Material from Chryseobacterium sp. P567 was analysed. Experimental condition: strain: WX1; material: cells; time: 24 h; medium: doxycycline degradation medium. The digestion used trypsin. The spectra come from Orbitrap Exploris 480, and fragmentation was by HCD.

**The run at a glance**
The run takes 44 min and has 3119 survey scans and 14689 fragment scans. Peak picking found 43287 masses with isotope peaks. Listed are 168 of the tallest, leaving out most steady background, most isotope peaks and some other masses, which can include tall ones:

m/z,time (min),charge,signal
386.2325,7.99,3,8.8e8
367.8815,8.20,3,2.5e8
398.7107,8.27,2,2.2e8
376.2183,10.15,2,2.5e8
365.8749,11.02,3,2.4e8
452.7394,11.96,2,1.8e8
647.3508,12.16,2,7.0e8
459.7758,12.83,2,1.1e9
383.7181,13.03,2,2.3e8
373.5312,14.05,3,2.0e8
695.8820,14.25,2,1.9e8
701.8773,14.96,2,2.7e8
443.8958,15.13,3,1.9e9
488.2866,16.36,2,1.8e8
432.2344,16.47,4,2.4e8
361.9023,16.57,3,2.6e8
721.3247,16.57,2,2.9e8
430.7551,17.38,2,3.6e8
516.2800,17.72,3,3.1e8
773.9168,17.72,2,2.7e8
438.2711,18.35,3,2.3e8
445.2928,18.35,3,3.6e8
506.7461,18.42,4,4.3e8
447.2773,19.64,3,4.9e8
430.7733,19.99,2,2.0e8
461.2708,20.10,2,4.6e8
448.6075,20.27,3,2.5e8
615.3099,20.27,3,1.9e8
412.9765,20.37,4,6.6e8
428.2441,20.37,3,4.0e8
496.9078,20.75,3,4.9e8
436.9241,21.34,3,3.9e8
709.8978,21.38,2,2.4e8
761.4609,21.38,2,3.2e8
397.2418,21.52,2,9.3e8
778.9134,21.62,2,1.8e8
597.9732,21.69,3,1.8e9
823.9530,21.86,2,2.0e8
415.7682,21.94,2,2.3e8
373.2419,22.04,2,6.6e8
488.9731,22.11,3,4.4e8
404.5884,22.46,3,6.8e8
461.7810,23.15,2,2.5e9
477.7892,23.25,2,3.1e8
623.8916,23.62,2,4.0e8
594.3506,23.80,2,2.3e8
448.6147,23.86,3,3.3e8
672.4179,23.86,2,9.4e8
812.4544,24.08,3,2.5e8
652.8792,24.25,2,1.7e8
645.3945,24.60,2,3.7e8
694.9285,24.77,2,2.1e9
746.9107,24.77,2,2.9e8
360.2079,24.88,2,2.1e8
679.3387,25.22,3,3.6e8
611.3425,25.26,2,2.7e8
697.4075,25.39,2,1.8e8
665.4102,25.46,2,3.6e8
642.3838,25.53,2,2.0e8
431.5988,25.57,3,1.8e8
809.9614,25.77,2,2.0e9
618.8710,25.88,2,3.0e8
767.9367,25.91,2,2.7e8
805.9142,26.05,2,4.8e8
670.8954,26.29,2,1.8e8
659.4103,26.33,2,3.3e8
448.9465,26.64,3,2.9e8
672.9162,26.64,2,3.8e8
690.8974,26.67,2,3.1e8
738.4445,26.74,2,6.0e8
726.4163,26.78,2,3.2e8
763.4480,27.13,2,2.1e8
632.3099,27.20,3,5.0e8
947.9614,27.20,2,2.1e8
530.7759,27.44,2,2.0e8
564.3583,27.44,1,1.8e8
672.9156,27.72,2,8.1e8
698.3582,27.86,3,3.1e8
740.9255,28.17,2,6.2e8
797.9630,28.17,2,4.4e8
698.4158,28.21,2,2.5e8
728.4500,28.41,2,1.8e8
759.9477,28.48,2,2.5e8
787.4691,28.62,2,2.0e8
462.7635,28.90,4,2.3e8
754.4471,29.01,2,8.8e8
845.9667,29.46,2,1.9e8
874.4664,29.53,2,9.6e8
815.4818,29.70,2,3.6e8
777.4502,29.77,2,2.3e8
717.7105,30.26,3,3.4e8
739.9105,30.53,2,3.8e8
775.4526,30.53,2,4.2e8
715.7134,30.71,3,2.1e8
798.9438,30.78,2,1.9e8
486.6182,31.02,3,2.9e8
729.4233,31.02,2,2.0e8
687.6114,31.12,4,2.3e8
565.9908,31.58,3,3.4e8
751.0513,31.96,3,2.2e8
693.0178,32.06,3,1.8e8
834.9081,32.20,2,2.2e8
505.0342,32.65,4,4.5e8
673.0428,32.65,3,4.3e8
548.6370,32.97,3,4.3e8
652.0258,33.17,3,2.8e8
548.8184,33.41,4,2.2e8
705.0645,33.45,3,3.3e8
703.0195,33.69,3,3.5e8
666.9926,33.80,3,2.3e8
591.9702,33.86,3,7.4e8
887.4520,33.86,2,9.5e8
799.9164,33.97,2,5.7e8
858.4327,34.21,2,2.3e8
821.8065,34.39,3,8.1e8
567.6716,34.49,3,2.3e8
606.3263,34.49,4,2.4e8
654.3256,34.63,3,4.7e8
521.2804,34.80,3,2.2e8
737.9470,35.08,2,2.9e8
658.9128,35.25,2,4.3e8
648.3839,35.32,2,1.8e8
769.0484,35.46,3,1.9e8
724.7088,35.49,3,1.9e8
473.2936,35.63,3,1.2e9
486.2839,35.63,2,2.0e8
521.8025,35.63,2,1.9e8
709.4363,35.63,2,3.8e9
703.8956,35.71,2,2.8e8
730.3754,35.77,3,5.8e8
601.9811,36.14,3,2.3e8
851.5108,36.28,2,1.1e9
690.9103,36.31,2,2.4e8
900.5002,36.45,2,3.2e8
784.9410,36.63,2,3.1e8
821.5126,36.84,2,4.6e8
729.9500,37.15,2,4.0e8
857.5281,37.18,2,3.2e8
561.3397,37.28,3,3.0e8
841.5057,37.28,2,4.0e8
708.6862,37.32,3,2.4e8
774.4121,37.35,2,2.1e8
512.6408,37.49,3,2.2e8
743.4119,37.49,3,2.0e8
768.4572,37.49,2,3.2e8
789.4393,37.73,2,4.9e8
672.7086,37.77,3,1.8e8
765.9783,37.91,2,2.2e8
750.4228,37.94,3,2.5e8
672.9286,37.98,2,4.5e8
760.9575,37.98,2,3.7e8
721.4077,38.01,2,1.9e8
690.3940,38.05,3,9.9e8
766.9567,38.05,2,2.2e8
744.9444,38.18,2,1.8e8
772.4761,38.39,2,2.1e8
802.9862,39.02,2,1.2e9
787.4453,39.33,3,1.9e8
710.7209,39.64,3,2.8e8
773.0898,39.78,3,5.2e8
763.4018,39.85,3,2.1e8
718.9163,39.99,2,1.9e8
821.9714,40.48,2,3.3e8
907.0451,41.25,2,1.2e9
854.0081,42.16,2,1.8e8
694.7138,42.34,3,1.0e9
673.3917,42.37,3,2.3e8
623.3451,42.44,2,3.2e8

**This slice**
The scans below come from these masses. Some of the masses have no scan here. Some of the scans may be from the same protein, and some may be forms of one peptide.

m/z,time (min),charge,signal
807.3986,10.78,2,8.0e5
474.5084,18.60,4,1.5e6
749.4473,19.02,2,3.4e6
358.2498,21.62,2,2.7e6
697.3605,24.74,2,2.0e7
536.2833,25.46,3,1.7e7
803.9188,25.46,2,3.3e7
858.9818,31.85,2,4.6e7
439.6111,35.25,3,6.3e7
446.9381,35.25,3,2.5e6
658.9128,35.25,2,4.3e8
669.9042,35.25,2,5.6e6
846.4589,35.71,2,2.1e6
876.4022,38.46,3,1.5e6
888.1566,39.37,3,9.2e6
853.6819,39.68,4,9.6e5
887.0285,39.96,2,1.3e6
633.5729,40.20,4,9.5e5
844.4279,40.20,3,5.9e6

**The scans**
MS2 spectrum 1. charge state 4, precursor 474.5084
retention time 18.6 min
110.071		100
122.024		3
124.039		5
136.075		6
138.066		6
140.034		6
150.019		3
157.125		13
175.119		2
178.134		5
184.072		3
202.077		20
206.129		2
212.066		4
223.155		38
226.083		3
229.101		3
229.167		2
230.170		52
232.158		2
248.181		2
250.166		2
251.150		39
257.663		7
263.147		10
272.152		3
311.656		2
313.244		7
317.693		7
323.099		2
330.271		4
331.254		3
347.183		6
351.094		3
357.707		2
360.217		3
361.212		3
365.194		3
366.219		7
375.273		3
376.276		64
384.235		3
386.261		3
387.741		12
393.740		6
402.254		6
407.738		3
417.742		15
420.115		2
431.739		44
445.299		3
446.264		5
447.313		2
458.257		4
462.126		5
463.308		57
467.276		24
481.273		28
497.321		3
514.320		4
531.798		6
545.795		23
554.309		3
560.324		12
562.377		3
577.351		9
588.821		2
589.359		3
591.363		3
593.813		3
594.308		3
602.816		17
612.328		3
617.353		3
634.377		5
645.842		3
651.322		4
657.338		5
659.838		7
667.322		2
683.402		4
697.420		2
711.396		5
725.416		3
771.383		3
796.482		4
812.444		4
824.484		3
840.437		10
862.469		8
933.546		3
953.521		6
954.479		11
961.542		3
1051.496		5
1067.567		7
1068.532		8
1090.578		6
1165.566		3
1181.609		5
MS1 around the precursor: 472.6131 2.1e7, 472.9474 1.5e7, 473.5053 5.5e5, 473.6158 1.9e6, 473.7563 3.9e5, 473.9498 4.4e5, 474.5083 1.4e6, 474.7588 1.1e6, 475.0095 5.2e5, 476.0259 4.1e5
Putative IDs:
1. HLNLRPMVENNNSK(+229.16), probability 0.99
From: 3,4-dihydroxy-2-butanone 4-phosphate synthase (ribB, A0A1Z3W4Q5, Chryseobacterium indologenes)
Peak assignments: y1 at 376.276, y2 at 463.308, y2^2 at 232.158, y3 at 577.351, b2 at 251.150, b3 at 365.194, b5 at 634.377, b5^2 at 317.693, b6^2 at 366.219, b7 at 862.469, b7^2 at 431.739, b8 at 961.542, b8^2 at 481.273, b9 at 1090.578, b9^2 at 545.795, b10^2 at 602.816, b11^2 at 659.838, y2-H2O at 445.299, y3-NH3 at 560.324, b3-H2O at 347.183, b5-NH3 at 617.353, b6-NH3^2 at 357.707, b10-H2O^2 at 593.813, b10-NH3^2 at 594.308, b11-NH3^2 at 651.322, a2 at 223.155, a8 at 933.546, int PM at 229.101, int NLR at 384.235, int LNLR at 497.321, Imm-H at 110.071, intact tag at 230.170

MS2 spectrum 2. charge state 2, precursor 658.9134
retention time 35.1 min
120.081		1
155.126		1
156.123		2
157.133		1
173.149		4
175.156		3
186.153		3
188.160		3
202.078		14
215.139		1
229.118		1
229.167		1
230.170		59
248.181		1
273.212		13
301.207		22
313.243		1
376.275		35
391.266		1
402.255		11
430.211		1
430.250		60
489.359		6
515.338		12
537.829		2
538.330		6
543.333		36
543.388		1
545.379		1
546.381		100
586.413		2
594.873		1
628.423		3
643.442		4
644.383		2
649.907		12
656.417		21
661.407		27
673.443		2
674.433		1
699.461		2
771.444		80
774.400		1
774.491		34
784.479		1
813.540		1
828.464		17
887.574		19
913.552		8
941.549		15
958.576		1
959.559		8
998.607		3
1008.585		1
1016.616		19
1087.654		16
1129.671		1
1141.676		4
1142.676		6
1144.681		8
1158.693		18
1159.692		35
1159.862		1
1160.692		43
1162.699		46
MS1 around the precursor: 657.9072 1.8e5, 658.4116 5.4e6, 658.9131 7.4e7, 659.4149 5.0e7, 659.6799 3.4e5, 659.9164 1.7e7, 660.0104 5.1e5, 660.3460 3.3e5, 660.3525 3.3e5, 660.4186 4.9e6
Putative IDs:
1. (+229.16)-AEILDGLK(+229.16), probability 0.99
From: Bifunctional protein FolD (folD, A0A411DP87, Chryseobacterium indologenes)
Peak assignments: y1 at 376.275, y2 at 489.359, y3 at 546.381, y4 at 661.407, y5 at 774.491, y6 at 887.574, y7 at 1016.616, b1 at 301.207, b2 at 430.250, b3 at 543.333, b4 at 656.417, b5 at 771.444, b6 at 828.464, b7 at 941.549, y4-NH3 at 644.383, y7-H2O at 998.607, a1 at 273.212, a2 at 402.255, a3 at 515.338, a4 at 628.423, a7 at 913.552, prec-H2O^2 at 649.907, int LD at 229.118, intact tag at 230.170

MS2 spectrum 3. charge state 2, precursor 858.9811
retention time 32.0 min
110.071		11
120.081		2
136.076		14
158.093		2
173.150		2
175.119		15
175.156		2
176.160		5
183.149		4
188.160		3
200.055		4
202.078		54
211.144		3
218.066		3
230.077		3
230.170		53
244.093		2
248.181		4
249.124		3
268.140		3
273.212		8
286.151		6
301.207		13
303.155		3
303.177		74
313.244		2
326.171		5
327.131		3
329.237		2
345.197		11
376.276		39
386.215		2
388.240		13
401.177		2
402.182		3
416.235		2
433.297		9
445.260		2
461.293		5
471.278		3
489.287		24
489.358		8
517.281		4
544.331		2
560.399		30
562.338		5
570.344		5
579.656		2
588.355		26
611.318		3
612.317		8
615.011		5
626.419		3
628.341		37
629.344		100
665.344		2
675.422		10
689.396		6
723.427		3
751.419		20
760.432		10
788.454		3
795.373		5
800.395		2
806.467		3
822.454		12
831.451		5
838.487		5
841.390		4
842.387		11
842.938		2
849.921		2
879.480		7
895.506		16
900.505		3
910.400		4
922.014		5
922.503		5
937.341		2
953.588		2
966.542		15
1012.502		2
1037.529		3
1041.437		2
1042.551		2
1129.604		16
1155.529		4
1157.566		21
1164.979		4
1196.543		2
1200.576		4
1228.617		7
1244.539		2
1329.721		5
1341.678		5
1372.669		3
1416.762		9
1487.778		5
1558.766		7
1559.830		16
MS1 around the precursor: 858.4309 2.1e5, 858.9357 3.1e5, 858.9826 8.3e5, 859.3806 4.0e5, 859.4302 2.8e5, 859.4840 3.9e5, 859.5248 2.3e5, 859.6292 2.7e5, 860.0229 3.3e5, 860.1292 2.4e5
Putative IDs:
1. (+229.16)-ASTVYAGYDALK(+229.16), probability 0.99
From: SDR family NAD(P)-dependent oxidoreductase (EU348_19190, A0A411DS69, Chryseobacterium indologenes)
Peak assignments: y1 at 376.276, y2 at 489.358, y3 at 560.399, y4 at 675.422, y5 at 838.487, y6 at 895.506, y7 at 966.542, y8 at 1129.604, y10 at 1329.721, y11 at 1416.762, b1 at 301.207, b2 at 388.240, b3 at 489.287, b4 at 588.355, b5 at 751.419, b6 at 822.454, b7 at 879.480, b8 at 1042.551, b9 at 1157.566, b10 at 1228.617, b11 at 1341.678, b3-H2O at 471.278, b4-H2O at 570.344, a1 at 273.212, a3 at 461.293, a5 at 723.427, Imm-Y at 136.076, intact tag at 230.170
Probably mixed in: (+229.16)-DATYDDMLEGK(+229.16) (2+), giving b2 at 416.235, y2 at 433.297, b3 at 517.281, y3 at 562.338, b5 at 795.373, y5 at 806.467, b6 at 910.400, b7 at 1041.437

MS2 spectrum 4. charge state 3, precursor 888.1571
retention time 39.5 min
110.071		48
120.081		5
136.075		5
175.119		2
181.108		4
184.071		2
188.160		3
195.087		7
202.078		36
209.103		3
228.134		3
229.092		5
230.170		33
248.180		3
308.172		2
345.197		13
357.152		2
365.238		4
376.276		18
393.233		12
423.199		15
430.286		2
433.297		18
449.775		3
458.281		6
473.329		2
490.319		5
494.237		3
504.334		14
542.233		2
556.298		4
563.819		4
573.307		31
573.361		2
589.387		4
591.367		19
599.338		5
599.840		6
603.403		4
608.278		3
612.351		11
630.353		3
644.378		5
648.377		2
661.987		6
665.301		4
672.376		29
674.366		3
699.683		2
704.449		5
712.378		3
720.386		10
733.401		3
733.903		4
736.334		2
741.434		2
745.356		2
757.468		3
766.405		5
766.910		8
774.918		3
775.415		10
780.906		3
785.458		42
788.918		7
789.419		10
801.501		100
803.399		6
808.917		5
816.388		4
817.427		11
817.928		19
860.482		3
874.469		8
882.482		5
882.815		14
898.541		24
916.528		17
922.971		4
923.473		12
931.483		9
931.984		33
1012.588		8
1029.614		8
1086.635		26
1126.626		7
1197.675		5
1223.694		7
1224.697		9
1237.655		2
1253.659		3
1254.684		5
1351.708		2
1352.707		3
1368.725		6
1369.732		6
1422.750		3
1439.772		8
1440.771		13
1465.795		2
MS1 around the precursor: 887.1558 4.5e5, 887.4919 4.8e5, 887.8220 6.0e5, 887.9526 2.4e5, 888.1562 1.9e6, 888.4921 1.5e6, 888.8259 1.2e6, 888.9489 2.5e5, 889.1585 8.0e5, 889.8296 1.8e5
Putative IDs:
1. (+229.16)-DIDVLINNAGNAHGLDPLSAGK(+229.16), probability 0.99
From: SDR family NAD(P)-dependent oxidoreductase (EU348_19190, A0A411DS69, Chryseobacterium indologenes)
Peak assignments: y1 at 376.276, y2 at 433.297, y3 at 504.334, y4 at 591.367, y5 at 704.449, y6 at 801.501, y7 at 916.528, y8 at 1029.614, y9 at 1086.635, y10 at 1223.694, y10^2 at 612.351, y13 at 1465.795, y13^2 at 733.401, b1 at 345.197, b2 at 458.281, b3 at 573.307, b4 at 672.376, b5 at 785.458, b6 at 898.541, b7 at 1012.588, b8 at 1126.626, b9 at 1197.675, b10 at 1254.684, b11 at 1368.725, b12 at 1439.772, b13^2 at 788.918, b14^2 at 817.427, b16^2 at 931.483, y4-H2O at 573.361, b10-NH3 at 1237.655, b11-NH3 at 1351.708, b12-NH3 at 1422.750, b14-NH3^2 at 808.917, b16-NH3^2 at 922.971, a2 at 430.286, a4 at 644.378, a5 at 757.468, prec-NH3^3 at 882.482, int AH-CO at 181.108, int HG at 195.087, int AH at 209.103, int IN at 228.134, int NN at 229.092, int HGL at 308.172, int NNAG at 357.152, int HGLD at 423.199, Imm-H at 110.071, intact tag at 230.170, y13^2 M+1 at 733.903, b13^2 M+1 at 789.419, b14^2 M+1 at 817.928, prec-NH3^3 M+1 at 882.815, y10 M+1 at 1224.697, b11-NH3 M+1 at 1352.707, b11 M+1 at 1369.732, b12 M+1 at 1440.771

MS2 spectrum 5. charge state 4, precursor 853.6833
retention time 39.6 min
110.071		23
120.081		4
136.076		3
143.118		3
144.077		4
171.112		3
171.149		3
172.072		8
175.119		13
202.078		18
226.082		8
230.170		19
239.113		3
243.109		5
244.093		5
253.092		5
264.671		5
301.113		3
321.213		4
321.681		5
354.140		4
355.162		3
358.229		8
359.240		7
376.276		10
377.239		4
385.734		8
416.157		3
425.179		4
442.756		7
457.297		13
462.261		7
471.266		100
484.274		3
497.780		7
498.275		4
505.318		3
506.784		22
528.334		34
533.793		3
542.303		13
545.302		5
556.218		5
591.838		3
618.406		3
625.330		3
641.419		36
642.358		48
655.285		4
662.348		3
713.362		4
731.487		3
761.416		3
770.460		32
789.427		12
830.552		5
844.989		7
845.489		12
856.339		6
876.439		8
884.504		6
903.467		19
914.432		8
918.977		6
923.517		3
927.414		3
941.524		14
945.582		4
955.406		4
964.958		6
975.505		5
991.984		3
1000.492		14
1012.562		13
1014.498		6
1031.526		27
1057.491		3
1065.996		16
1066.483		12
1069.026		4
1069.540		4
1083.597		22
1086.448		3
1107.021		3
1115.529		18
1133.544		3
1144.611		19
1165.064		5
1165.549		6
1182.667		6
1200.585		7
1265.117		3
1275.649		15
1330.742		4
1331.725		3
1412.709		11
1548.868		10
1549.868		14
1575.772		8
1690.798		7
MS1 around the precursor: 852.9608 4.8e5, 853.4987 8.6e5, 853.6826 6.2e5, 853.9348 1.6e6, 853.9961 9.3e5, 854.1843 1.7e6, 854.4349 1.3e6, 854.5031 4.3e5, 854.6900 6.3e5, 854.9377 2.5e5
Putative IDs:
1. (+229.16)-QVALENGAAVVMATHDYHMIQNFPGEAIR, probability 0.99
From: Cell division ATP-binding protein FtsE (EG352_12800, A0AAD1DV90, Chryseobacterium indologenes)
Peak assignments: y1 at 175.119, y3 at 359.240, y5 at 545.302, y6 at 642.358, y6^2 at 321.681, y7 at 789.427, y8 at 903.467, y9 at 1031.526, y10 at 1144.611, y11 at 1275.649, y12 at 1412.709, y13 at 1575.772, y14 at 1690.798, y15^2 at 914.432, y16^2 at 964.958, y18^2 at 1065.996, y19^2 at 1115.529, y20^2 at 1165.064, y21^2 at 1200.585, b1 at 358.229, b2 at 457.297, b3 at 528.334, b4 at 641.419, b5 at 770.460, b6 at 884.504, b7 at 941.524, b8 at 1012.562, b9 at 1083.597, b10 at 1182.667, b16^2 at 918.977, y6-NH3 at 625.330, y9-NH3 at 1014.498, y18-NH3^2 at 1057.491, y19-NH3^2 at 1107.021, b7-H2O at 923.517, int VA-CO at 143.118, int NG-CO at 144.077, int VA at 171.112, int NG at 172.072, int EN-H2O at 226.082, int TH at 239.113, int QN at 243.109, int EN at 244.093, int HD at 253.092, int ENG at 301.113, int THD at 354.140, int PGEA at 355.162, int HDY at 416.157, int ATHD at 425.179, Imm-H at 110.071, Imm-F at 120.081, Imm-Y at 136.076, intact tag at 230.170
Probably mixed in: (+229.16)-FGNNVDVLLEK(+229.16) (2+), giving y1 at 376.276, y2 at 505.318, y3 at 618.406, b4 at 662.348, y4 at 731.487, b5 at 761.416, y5 at 830.552, b6 at 876.439, y6 at 945.582, b7 at 975.505

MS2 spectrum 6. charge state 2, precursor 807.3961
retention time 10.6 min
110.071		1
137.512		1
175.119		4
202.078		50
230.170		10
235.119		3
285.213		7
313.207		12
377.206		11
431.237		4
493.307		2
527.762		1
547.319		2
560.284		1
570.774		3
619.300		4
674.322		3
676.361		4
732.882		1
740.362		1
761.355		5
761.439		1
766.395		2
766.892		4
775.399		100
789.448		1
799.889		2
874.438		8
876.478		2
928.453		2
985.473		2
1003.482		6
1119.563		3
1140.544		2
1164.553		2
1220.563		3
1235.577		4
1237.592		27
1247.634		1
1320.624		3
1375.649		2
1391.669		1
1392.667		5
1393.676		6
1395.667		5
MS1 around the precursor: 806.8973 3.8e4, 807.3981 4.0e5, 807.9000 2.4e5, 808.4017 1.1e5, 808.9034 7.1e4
Putative IDs:
1. (+229.16)-M(+15.99)PHELSGGEQQR, probability 0.99
From: Cell division ATP-binding protein FtsE (EG352_12800, A0AAD1DV90, Chryseobacterium indologenes)
Peak assignments: y1 at 175.119, y3 at 431.237, y4 at 560.284, y6 at 674.322, y7 at 761.355, y8 at 874.438, y9 at 1003.482, y10 at 1140.544, y10^2 at 570.774, y11 at 1237.592, y11^2 at 619.300, b1 at 377.206, b4 at 740.362, b8^2 at 527.762, y9-H2O at 985.473, y11-NH3 at 1220.563, b3-CH4SO at 547.319, b4-CH4SO at 676.361, b5-CH4SO at 789.448, b6-CH4SO at 876.478, b9-CH4SO at 1119.563, prec-CH4SO^2 at 775.399, Imm-H at 110.071, intact tag at 230.170

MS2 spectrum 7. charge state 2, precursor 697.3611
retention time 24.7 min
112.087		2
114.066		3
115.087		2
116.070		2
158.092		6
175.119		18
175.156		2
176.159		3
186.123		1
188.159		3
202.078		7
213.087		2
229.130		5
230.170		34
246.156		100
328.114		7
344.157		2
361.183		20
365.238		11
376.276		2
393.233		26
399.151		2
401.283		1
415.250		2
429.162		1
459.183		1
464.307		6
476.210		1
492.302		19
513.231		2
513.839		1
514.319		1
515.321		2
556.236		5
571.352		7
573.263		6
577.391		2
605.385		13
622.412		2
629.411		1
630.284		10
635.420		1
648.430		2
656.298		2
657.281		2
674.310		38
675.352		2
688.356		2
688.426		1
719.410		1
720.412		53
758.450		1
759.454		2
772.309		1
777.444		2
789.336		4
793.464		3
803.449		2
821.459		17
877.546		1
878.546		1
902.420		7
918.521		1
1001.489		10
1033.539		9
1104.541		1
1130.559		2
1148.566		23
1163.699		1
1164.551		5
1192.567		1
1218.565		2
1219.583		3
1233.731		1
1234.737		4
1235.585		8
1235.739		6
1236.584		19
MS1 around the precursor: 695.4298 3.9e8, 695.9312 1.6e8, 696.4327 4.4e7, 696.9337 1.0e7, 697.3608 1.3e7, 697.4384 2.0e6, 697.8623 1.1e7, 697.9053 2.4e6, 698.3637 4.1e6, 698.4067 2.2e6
Putative IDs:
1. (+229.16)-YVLESPDDAR, probability 0.99
From: DNA polymerase III subunit alpha (EU348_08410, A0A411DLM8, Chryseobacterium indologenes)
Peak assignments: y1 at 175.119, y2 at 246.156, y3 at 361.183, y4 at 476.210, y5 at 573.263, y7 at 789.336, y8 at 902.420, y9 at 1001.489, b1 at 393.233, b2 at 492.302, b3 at 605.385, b5 at 821.459, b6 at 918.521, b7 at 1033.539, b8 at 1148.566, y1-NH3 at 158.092, y2-NH3 at 229.130, y3-NH3 at 344.157, y4-NH3 at 459.183, y5-NH3 at 556.236, y7-NH3 at 772.309, b5-H2O at 803.449, b8-H2O at 1130.559, a1 at 365.238, a2 at 464.307, a3 at 577.391, a5 at 793.464, prec-H2O^2 at 688.356, int PD at 213.087, int PDD at 328.114, int PDDA at 399.151, int ESPD at 429.162, Imm-R-NH3 at 112.087, intact tag at 230.170

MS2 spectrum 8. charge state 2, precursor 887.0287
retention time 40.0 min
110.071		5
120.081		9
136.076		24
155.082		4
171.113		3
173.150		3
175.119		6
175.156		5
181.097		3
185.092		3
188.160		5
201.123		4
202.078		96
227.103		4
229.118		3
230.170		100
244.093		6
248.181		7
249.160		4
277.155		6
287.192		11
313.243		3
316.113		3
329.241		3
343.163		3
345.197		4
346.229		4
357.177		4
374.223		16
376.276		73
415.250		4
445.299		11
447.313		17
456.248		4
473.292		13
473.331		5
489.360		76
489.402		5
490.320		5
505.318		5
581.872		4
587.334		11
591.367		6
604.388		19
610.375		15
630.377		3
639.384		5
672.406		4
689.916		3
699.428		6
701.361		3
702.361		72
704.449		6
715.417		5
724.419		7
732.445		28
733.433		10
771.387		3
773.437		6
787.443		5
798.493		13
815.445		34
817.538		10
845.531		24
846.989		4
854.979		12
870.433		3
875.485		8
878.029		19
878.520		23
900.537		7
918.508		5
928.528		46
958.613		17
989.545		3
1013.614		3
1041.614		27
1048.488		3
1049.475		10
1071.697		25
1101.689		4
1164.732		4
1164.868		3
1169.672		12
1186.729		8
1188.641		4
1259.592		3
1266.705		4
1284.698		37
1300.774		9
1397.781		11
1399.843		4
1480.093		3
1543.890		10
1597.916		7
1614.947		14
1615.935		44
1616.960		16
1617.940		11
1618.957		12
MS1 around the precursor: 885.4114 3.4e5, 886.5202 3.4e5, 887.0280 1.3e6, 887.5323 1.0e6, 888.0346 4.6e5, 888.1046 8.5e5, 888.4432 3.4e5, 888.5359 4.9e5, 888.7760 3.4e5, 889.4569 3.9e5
Putative IDs:
1. (+229.16)-GSVNDLLIQDLK(+229.16), probability 0.99
From: Translocation/assembly module TamB (EU348_06300, A0A411DKE7, Chryseobacterium indologenes)
Peak assignments: y1 at 376.276, y2 at 489.360, y3 at 604.388, y4 at 732.445, y5 at 845.531, y6 at 958.613, y7 at 1071.697, y8 at 1186.729, y9 at 1300.774, y10 at 1399.843, b1 at 287.192, b2 at 374.223, b3 at 473.292, b4 at 587.334, b5 at 702.361, b6 at 815.445, b7 at 928.528, b8 at 1041.614, b9 at 1169.672, b10 at 1284.698, b11 at 1397.781, y4-NH3 at 715.417, a2 at 346.229, a3 at 445.299, a7 at 900.537, a8 at 1013.614, prec-H2O^2 at 878.029, prec-NH3^2 at 878.520, int DL-CO at 201.123, int DL at 229.118, int QD at 244.093, int NDL at 343.163, int IQD at 357.177, int NDLL at 456.248, intact tag at 230.170

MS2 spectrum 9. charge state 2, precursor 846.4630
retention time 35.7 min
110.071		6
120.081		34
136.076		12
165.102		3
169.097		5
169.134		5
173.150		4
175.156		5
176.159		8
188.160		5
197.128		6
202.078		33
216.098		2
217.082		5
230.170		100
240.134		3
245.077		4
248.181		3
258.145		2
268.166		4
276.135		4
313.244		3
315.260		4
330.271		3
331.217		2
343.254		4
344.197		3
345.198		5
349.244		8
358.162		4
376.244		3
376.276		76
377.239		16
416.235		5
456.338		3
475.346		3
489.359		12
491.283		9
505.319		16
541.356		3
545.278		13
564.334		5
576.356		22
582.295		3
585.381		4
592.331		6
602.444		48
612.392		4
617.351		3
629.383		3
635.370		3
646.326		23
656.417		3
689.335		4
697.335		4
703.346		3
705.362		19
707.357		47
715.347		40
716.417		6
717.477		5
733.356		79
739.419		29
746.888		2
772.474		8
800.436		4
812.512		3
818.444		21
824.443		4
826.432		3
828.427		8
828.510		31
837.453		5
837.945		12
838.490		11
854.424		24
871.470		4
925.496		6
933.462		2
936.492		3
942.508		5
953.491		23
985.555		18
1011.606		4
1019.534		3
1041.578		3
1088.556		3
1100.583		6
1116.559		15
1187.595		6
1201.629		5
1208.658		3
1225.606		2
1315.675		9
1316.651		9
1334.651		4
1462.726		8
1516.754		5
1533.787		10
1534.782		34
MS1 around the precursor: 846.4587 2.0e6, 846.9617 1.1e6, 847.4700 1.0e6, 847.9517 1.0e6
Putative IDs:
1. (+229.16)-FNTDFVYAEK(+229.16), probability 0.90
From: Translocation/assembly module TamB (EU348_06300, A0A411DKE7, Chryseobacterium indologenes)
Peak assignments: y1 at 376.276, y2 at 505.319, y3 at 576.356, y4 at 739.419, y5 at 838.490, y6 at 985.555, y7 at 1100.583, y8 at 1201.629, y9 at 1315.675, b1 at 377.239, b2 at 491.283, b3 at 592.331, b4 at 707.357, b5 at 854.424, b6 at 953.491, b7 at 1116.559, b8 at 1187.595, a1 at 349.244, a3 at 564.334, a5 at 826.432, a6 at 925.496, a7 at 1088.556, prec-H2O^2 at 837.453, prec-NH3^2 at 837.945, Imm-F at 120.081, Imm-Y at 136.076, intact tag at 230.170

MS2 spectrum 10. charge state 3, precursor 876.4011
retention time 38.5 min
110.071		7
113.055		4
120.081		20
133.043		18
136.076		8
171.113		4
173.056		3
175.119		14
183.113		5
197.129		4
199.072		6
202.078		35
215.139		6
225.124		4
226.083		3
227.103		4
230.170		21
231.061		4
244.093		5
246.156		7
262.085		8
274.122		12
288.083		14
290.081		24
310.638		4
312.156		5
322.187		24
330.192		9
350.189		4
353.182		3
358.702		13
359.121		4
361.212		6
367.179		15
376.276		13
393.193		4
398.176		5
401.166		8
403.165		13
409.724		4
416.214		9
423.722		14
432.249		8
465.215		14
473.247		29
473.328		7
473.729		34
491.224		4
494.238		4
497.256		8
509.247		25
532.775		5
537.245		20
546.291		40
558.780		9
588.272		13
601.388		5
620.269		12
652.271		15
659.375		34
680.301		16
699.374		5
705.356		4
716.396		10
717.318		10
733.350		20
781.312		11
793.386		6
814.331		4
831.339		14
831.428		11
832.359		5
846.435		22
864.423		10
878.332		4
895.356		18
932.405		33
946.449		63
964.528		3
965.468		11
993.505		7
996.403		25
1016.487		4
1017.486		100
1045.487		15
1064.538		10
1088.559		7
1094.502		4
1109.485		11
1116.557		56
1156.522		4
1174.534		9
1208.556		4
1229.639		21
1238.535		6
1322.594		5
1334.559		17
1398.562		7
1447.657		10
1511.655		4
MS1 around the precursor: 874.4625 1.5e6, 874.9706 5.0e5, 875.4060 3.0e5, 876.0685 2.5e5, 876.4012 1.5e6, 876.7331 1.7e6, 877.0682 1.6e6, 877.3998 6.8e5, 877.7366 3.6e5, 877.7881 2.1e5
Putative IDs:
1. (+229.16)-MANLGDDAVLC(+57.02)ELTNEDGSM(+15.99)AR, probability 0.99
From: 3,4-dihydroxy-2-butanone 4-phosphate synthase (ribB, A0A1Z3W4Q5, Chryseobacterium indologenes)
Peak assignments: y1 at 175.119, y2 at 246.156, y3 at 393.193, y5 at 537.245, y6 at 652.271, y7 at 781.312, y8 at 895.356, y9 at 996.403, y10 at 1109.485, y11 at 1238.535, y12 at 1398.562, y13 at 1511.655, b1 at 361.212, b2 at 432.249, b3 at 546.291, b4 at 659.375, b5 at 716.396, b6 at 831.428, b7 at 946.449, b8 at 1017.486, b9 at 1116.557, b10 at 1229.639, y5-CH4SO at 473.247, y6-CH4SO at 588.272, y7-CH4SO at 717.318, y8-NH3 at 878.332, y9-CH4SO at 932.405, y10-CH4SO at 1045.487, y11-CH4SO at 1174.534, y12-CH4SO at 1334.559, y13-CH4SO at 1447.657, b5-NH3 at 699.374, a9 at 1088.559, int GDD at 288.083, int NED at 359.121, int LGDD at 401.166, int LC(+57.02)E at 403.165, Imm-C(cam) at 133.043, intact tag at 230.170

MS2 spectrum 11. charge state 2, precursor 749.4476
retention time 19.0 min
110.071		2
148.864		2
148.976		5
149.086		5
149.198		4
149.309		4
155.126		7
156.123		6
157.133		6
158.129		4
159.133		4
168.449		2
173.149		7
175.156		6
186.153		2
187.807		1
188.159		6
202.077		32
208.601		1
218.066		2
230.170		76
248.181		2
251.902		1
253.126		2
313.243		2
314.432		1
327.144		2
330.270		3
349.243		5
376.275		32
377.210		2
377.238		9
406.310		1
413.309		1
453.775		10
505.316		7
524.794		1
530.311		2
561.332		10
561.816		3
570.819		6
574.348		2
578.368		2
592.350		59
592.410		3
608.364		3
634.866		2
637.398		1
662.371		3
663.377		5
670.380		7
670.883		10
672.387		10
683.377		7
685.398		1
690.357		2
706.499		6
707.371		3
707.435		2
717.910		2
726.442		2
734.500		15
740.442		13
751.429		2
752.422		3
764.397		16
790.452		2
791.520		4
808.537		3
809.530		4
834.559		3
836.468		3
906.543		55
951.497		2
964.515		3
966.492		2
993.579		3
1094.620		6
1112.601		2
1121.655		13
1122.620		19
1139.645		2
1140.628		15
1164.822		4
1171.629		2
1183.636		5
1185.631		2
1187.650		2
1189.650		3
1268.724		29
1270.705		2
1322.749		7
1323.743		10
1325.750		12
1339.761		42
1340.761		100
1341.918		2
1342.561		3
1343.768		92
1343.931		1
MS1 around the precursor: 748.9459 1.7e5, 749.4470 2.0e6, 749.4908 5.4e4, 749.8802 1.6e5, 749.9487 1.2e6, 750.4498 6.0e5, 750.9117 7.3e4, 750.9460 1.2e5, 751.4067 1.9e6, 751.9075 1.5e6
Putative IDs:
1. (+229.16)-FK(+229.16)GDSEK(+229.16), probability 0.99
From: SDR family NAD(P)-dependent oxidoreductase (EU348_19190, A0A411DS69, Chryseobacterium indologenes)
Peak assignments: y1 at 376.275, y2 at 505.316, y3 at 592.350, y4 at 707.371, y5 at 764.397, y6 at 1121.655, y6^2 at 561.332, b1 at 377.238, b2 at 734.500, b3 at 791.520, b4 at 906.543, b4^2 at 453.775, b5 at 993.579, b6 at 1122.620, b6^2 at 561.816, y4-NH3 at 690.357, a1 at 349.243, a2 at 706.499, a6 at 1094.620, prec-H2O^2 at 740.442, int K(+229.16)GD at 530.311, intact tag at 230.170

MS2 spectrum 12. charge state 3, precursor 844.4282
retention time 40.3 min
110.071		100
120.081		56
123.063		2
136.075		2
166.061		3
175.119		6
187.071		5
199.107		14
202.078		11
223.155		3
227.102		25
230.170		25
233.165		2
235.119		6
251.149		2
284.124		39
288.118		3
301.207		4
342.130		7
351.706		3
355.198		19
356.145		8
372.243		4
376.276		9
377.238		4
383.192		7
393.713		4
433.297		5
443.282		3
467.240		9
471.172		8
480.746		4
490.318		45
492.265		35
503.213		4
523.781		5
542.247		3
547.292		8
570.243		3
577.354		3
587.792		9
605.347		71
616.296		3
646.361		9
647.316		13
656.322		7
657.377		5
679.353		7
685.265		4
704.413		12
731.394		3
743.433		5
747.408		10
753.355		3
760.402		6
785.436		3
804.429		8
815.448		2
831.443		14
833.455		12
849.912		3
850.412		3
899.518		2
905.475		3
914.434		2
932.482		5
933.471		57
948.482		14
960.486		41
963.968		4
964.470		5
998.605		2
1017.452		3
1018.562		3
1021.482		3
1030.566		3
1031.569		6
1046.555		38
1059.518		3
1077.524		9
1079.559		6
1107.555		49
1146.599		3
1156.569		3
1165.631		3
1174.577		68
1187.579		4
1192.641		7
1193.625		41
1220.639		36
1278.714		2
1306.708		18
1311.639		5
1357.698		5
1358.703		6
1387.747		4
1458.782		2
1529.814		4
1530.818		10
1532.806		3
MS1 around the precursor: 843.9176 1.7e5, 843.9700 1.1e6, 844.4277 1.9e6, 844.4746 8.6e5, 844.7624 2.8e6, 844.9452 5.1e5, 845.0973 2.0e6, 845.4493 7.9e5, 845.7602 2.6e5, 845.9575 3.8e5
Putative IDs:
1. (+229.16)-FDIPEEFIHPEDDIDGGK(+229.16), probability 0.99
From: a variant or close relative of DNA polymerase III subunit alpha (EU348_08410, A0A411DLM8, Chryseobacterium indologenes)
Peak assignments: y1 at 376.276, y2 at 433.297, y3 at 490.318, y6 at 833.455, y7 at 948.482, y8 at 1077.524, y9 at 1174.577, y9^2 at 587.792, y10 at 1311.639, y10^2 at 656.322, b1 at 377.238, b2 at 492.265, b3 at 605.347, b5 at 831.443, b6 at 960.486, b7 at 1107.555, b8 at 1220.639, b9 at 1357.698, b9^2 at 679.353, b12^2 at 849.912, b14^2 at 963.968, b15^2 at 1021.482, y6-H2O at 815.448, y8-H2O at 1059.518, y9-H2O at 1156.569, y10-H2O^2 at 647.316, a3 at 577.354, a7 at 1079.559, a8 at 1192.641, int PE-CO at 199.107, int IH-CO at 223.155, int PE at 227.102, int HP at 235.119, int IH at 251.149, int PED at 342.130, int PEE at 356.145, int PEEF at 503.213, int PEDDI at 570.243, int PEEFI at 616.296, int PEDDID at 685.265, int PEEFIH at 753.355, Imm-H at 110.071, Imm-F at 120.081, intact tag at 230.170, b12^2 M+1 at 850.412, b14^2 M+1 at 964.470, b9 M+1 at 1358.703

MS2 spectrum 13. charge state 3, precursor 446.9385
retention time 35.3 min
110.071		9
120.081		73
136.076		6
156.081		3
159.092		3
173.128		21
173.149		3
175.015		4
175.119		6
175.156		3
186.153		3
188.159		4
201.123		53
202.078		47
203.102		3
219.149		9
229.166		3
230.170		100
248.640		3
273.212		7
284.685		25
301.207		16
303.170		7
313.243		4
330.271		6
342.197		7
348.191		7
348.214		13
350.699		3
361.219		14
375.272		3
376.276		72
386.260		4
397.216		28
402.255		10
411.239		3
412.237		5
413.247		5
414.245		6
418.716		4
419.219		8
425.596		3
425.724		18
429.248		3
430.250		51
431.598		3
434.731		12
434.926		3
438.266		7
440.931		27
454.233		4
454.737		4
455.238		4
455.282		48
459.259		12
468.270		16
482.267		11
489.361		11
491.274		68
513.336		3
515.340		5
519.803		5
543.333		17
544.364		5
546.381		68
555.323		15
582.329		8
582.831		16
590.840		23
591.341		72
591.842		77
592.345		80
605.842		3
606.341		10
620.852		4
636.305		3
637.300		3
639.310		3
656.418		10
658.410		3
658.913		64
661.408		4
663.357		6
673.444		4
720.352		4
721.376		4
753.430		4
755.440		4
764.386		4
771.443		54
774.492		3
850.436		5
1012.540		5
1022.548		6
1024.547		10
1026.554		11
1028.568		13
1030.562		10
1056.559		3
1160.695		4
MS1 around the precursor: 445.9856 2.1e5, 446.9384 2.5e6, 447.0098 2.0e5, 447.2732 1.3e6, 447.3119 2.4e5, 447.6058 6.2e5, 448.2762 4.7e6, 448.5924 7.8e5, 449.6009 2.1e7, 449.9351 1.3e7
Compared with scan 2, the neutral mass is about 21.98 Da heavier. The peaks in common include scan 2's b1, b2, b3, b4, y1, y2 and y3.
Putative IDs:
1. (+229.16)-AEILDGLK(+229.16) plus a sodium ion in place of a proton (+21.982 Da), site not determined, probability 0.90
From: Bifunctional protein FolD (folD, A0A411DP87, Chryseobacterium indologenes)
Peak assignments: y1 at 376.276, y2 at 489.361, y3 at 546.381, y4^2 at 342.197, y6^2 at 455.282, y7^2 at 519.803, b1 at 301.207, b2 at 430.250, b3 at 543.333, b4 at 656.418, b2-H2O at 412.237, a1 at 273.212, a2 at 402.255, a3 at 515.340, prec-H2O^3 at 440.931, intact tag at 230.170

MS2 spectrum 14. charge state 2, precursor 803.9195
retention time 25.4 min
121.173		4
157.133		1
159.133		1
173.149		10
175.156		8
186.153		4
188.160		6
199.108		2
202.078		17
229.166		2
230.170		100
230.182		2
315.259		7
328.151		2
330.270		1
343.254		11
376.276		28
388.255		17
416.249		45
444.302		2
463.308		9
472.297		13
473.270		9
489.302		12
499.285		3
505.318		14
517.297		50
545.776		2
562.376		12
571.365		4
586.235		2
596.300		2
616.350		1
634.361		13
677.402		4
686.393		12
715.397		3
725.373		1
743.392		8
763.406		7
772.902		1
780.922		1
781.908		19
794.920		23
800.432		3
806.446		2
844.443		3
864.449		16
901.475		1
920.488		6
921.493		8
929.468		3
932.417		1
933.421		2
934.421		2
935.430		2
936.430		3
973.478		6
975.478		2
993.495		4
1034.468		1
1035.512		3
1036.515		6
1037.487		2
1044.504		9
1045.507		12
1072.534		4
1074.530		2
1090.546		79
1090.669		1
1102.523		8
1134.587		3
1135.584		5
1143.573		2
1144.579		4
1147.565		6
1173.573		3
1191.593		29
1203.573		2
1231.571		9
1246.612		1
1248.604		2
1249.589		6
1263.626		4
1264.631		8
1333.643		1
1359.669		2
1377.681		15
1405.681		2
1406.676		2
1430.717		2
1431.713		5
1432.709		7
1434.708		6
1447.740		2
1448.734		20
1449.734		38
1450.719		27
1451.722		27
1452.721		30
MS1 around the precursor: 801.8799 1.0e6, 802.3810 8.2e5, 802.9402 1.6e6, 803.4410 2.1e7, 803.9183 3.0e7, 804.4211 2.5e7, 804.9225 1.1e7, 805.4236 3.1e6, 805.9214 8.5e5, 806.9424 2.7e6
Putative IDs:
1. (+229.16)-WTPETEEEK(+229.16), probability 0.99
From: Acyl-CoA thioesterase (EU348_09190, A0A411DLY2, Chryseobacterium indologenes)
Peak assignments: y1 at 376.276, y2 at 505.318, y3 at 634.361, y4 at 763.406, y5 at 864.449, y6 at 993.495, y7 at 1090.546, y7^2 at 545.776, y8 at 1191.593, y8^2 at 596.300, b1 at 416.249, b2 at 517.297, b4 at 743.392, b5 at 844.443, b6 at 973.478, b7 at 1102.523, b8 at 1231.571, y3-H2O at 616.350, y6-H2O at 975.478, y7-H2O at 1072.534, y8-H2O at 1173.573, b2-H2O at 499.285, a1 at 388.255, a2 at 489.302, a4 at 715.397, a7 at 1074.530, a8 at 1203.573, prec-H2O^2 at 794.920, int TP at 199.108, int TPE at 328.151, int PETEE at 586.235, intact tag at 230.170

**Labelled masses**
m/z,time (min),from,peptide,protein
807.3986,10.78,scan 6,(+229.16)-M(+15.99)PHELSGGEQQR,Cell division ATP-binding protein FtsE (A0AAD1DV90)
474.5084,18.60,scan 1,HLNLRPMVENNNSK(+229.16),ribB
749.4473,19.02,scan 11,(+229.16)-FK(+229.16)GDSEK(+229.16),SDR family NAD(P)-dependent oxidoreductase (A0A411DS69)
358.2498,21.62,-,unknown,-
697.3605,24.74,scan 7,(+229.16)-YVLESPDDAR,DNA polymerase III subunit alpha (A0A411DLM8)
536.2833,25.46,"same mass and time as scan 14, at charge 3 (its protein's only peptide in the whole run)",(+229.16)-WTPETEEEK(+229.16),Acyl-CoA thioesterase (A0A411DLY2) (rests on one peptide)
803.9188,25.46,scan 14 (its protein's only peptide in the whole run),(+229.16)-WTPETEEEK(+229.16),Acyl-CoA thioesterase (A0A411DLY2) (rests on one peptide)
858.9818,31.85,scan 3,(+229.16)-ASTVYAGYDALK(+229.16),SDR family NAD(P)-dependent oxidoreductase (A0A411DS69)
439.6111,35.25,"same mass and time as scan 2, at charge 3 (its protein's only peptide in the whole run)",(+229.16)-AEILDGLK(+229.16),folD (rests on one peptide)
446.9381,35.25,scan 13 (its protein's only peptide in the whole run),(+229.16)-AEILDGLK(+229.16) + a sodium ion in place of a proton (+21.982 Da) (site open),folD (rests on one peptide)
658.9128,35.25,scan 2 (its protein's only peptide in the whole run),(+229.16)-AEILDGLK(+229.16),folD (rests on one peptide)
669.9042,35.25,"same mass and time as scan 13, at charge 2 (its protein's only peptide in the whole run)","(+229.16)-AEILDGLK(+229.16) and a sodium ion in place of a proton (+21.982 Da), position not fixed by the fragments",folD (rests on one peptide)
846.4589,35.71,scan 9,(+229.16)-FNTDFVYAEK(+229.16),Translocation/assembly module TamB (A0A411DKE7)
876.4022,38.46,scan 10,(+229.16)-MANLGDDAVLC(+57.02)ELTNEDGSM(+15.99)AR,ribB
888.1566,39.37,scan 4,(+229.16)-DIDVLINNAGNAHGLDPLSAGK(+229.16),SDR family NAD(P)-dependent oxidoreductase (A0A411DS69)
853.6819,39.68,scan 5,(+229.16)-QVALENGAAVVMATHDYHMIQNFPGEAIR,Cell division ATP-binding protein FtsE (A0AAD1DV90)
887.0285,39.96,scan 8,(+229.16)-GSVNDLLIQDLK(+229.16),Translocation/assembly module TamB (A0A411DKE7)
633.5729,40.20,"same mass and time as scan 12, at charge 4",(+229.16)-FDIPEEFIHPEDDIDGGK(+229.16),a variant or close relative of DNA polymerase III subunit alpha (A0A411DLM8)
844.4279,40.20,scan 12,(+229.16)-FDIPEEFIHPEDDIDGGK(+229.16),a variant or close relative of DNA polymerase III subunit alpha (A0A411DLM8)

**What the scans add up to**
- Scans 1 and 10: 2 peptides of 3,4-dihydroxy-2-butanone 4-phosphate synthase (ribB, A0A1Z3W4Q5, Chryseobacterium indologenes). These scans cover residues 77-90 and 163-184 of its 215 residues.
- Scans 3, 4 and 11: 3 peptides of SDR family NAD(P)-dependent oxidoreductase (EU348_19190, A0A411DS69, Chryseobacterium indologenes). These scans cover residues 77-98 and 192-210 of its 249 residues.
- Scans 5 and 6: 2 peptides of Cell division ATP-binding protein FtsE (EG352_12800, A0AAD1DV90, Chryseobacterium indologenes). These scans cover residues 144-155 and 192-220 of its 236 residues.
- Scans 7 and 12: 2 peptides of DNA polymerase III subunit alpha (EU348_08410, A0A411DLM8, Chryseobacterium indologenes) or of its close relatives.
- Scans 8 and 9: 2 peptides of Translocation/assembly module TamB (EU348_06300, A0A411DKE7, Chryseobacterium indologenes). These scans cover residues 395-404 and 486-497 of its 1675 residues.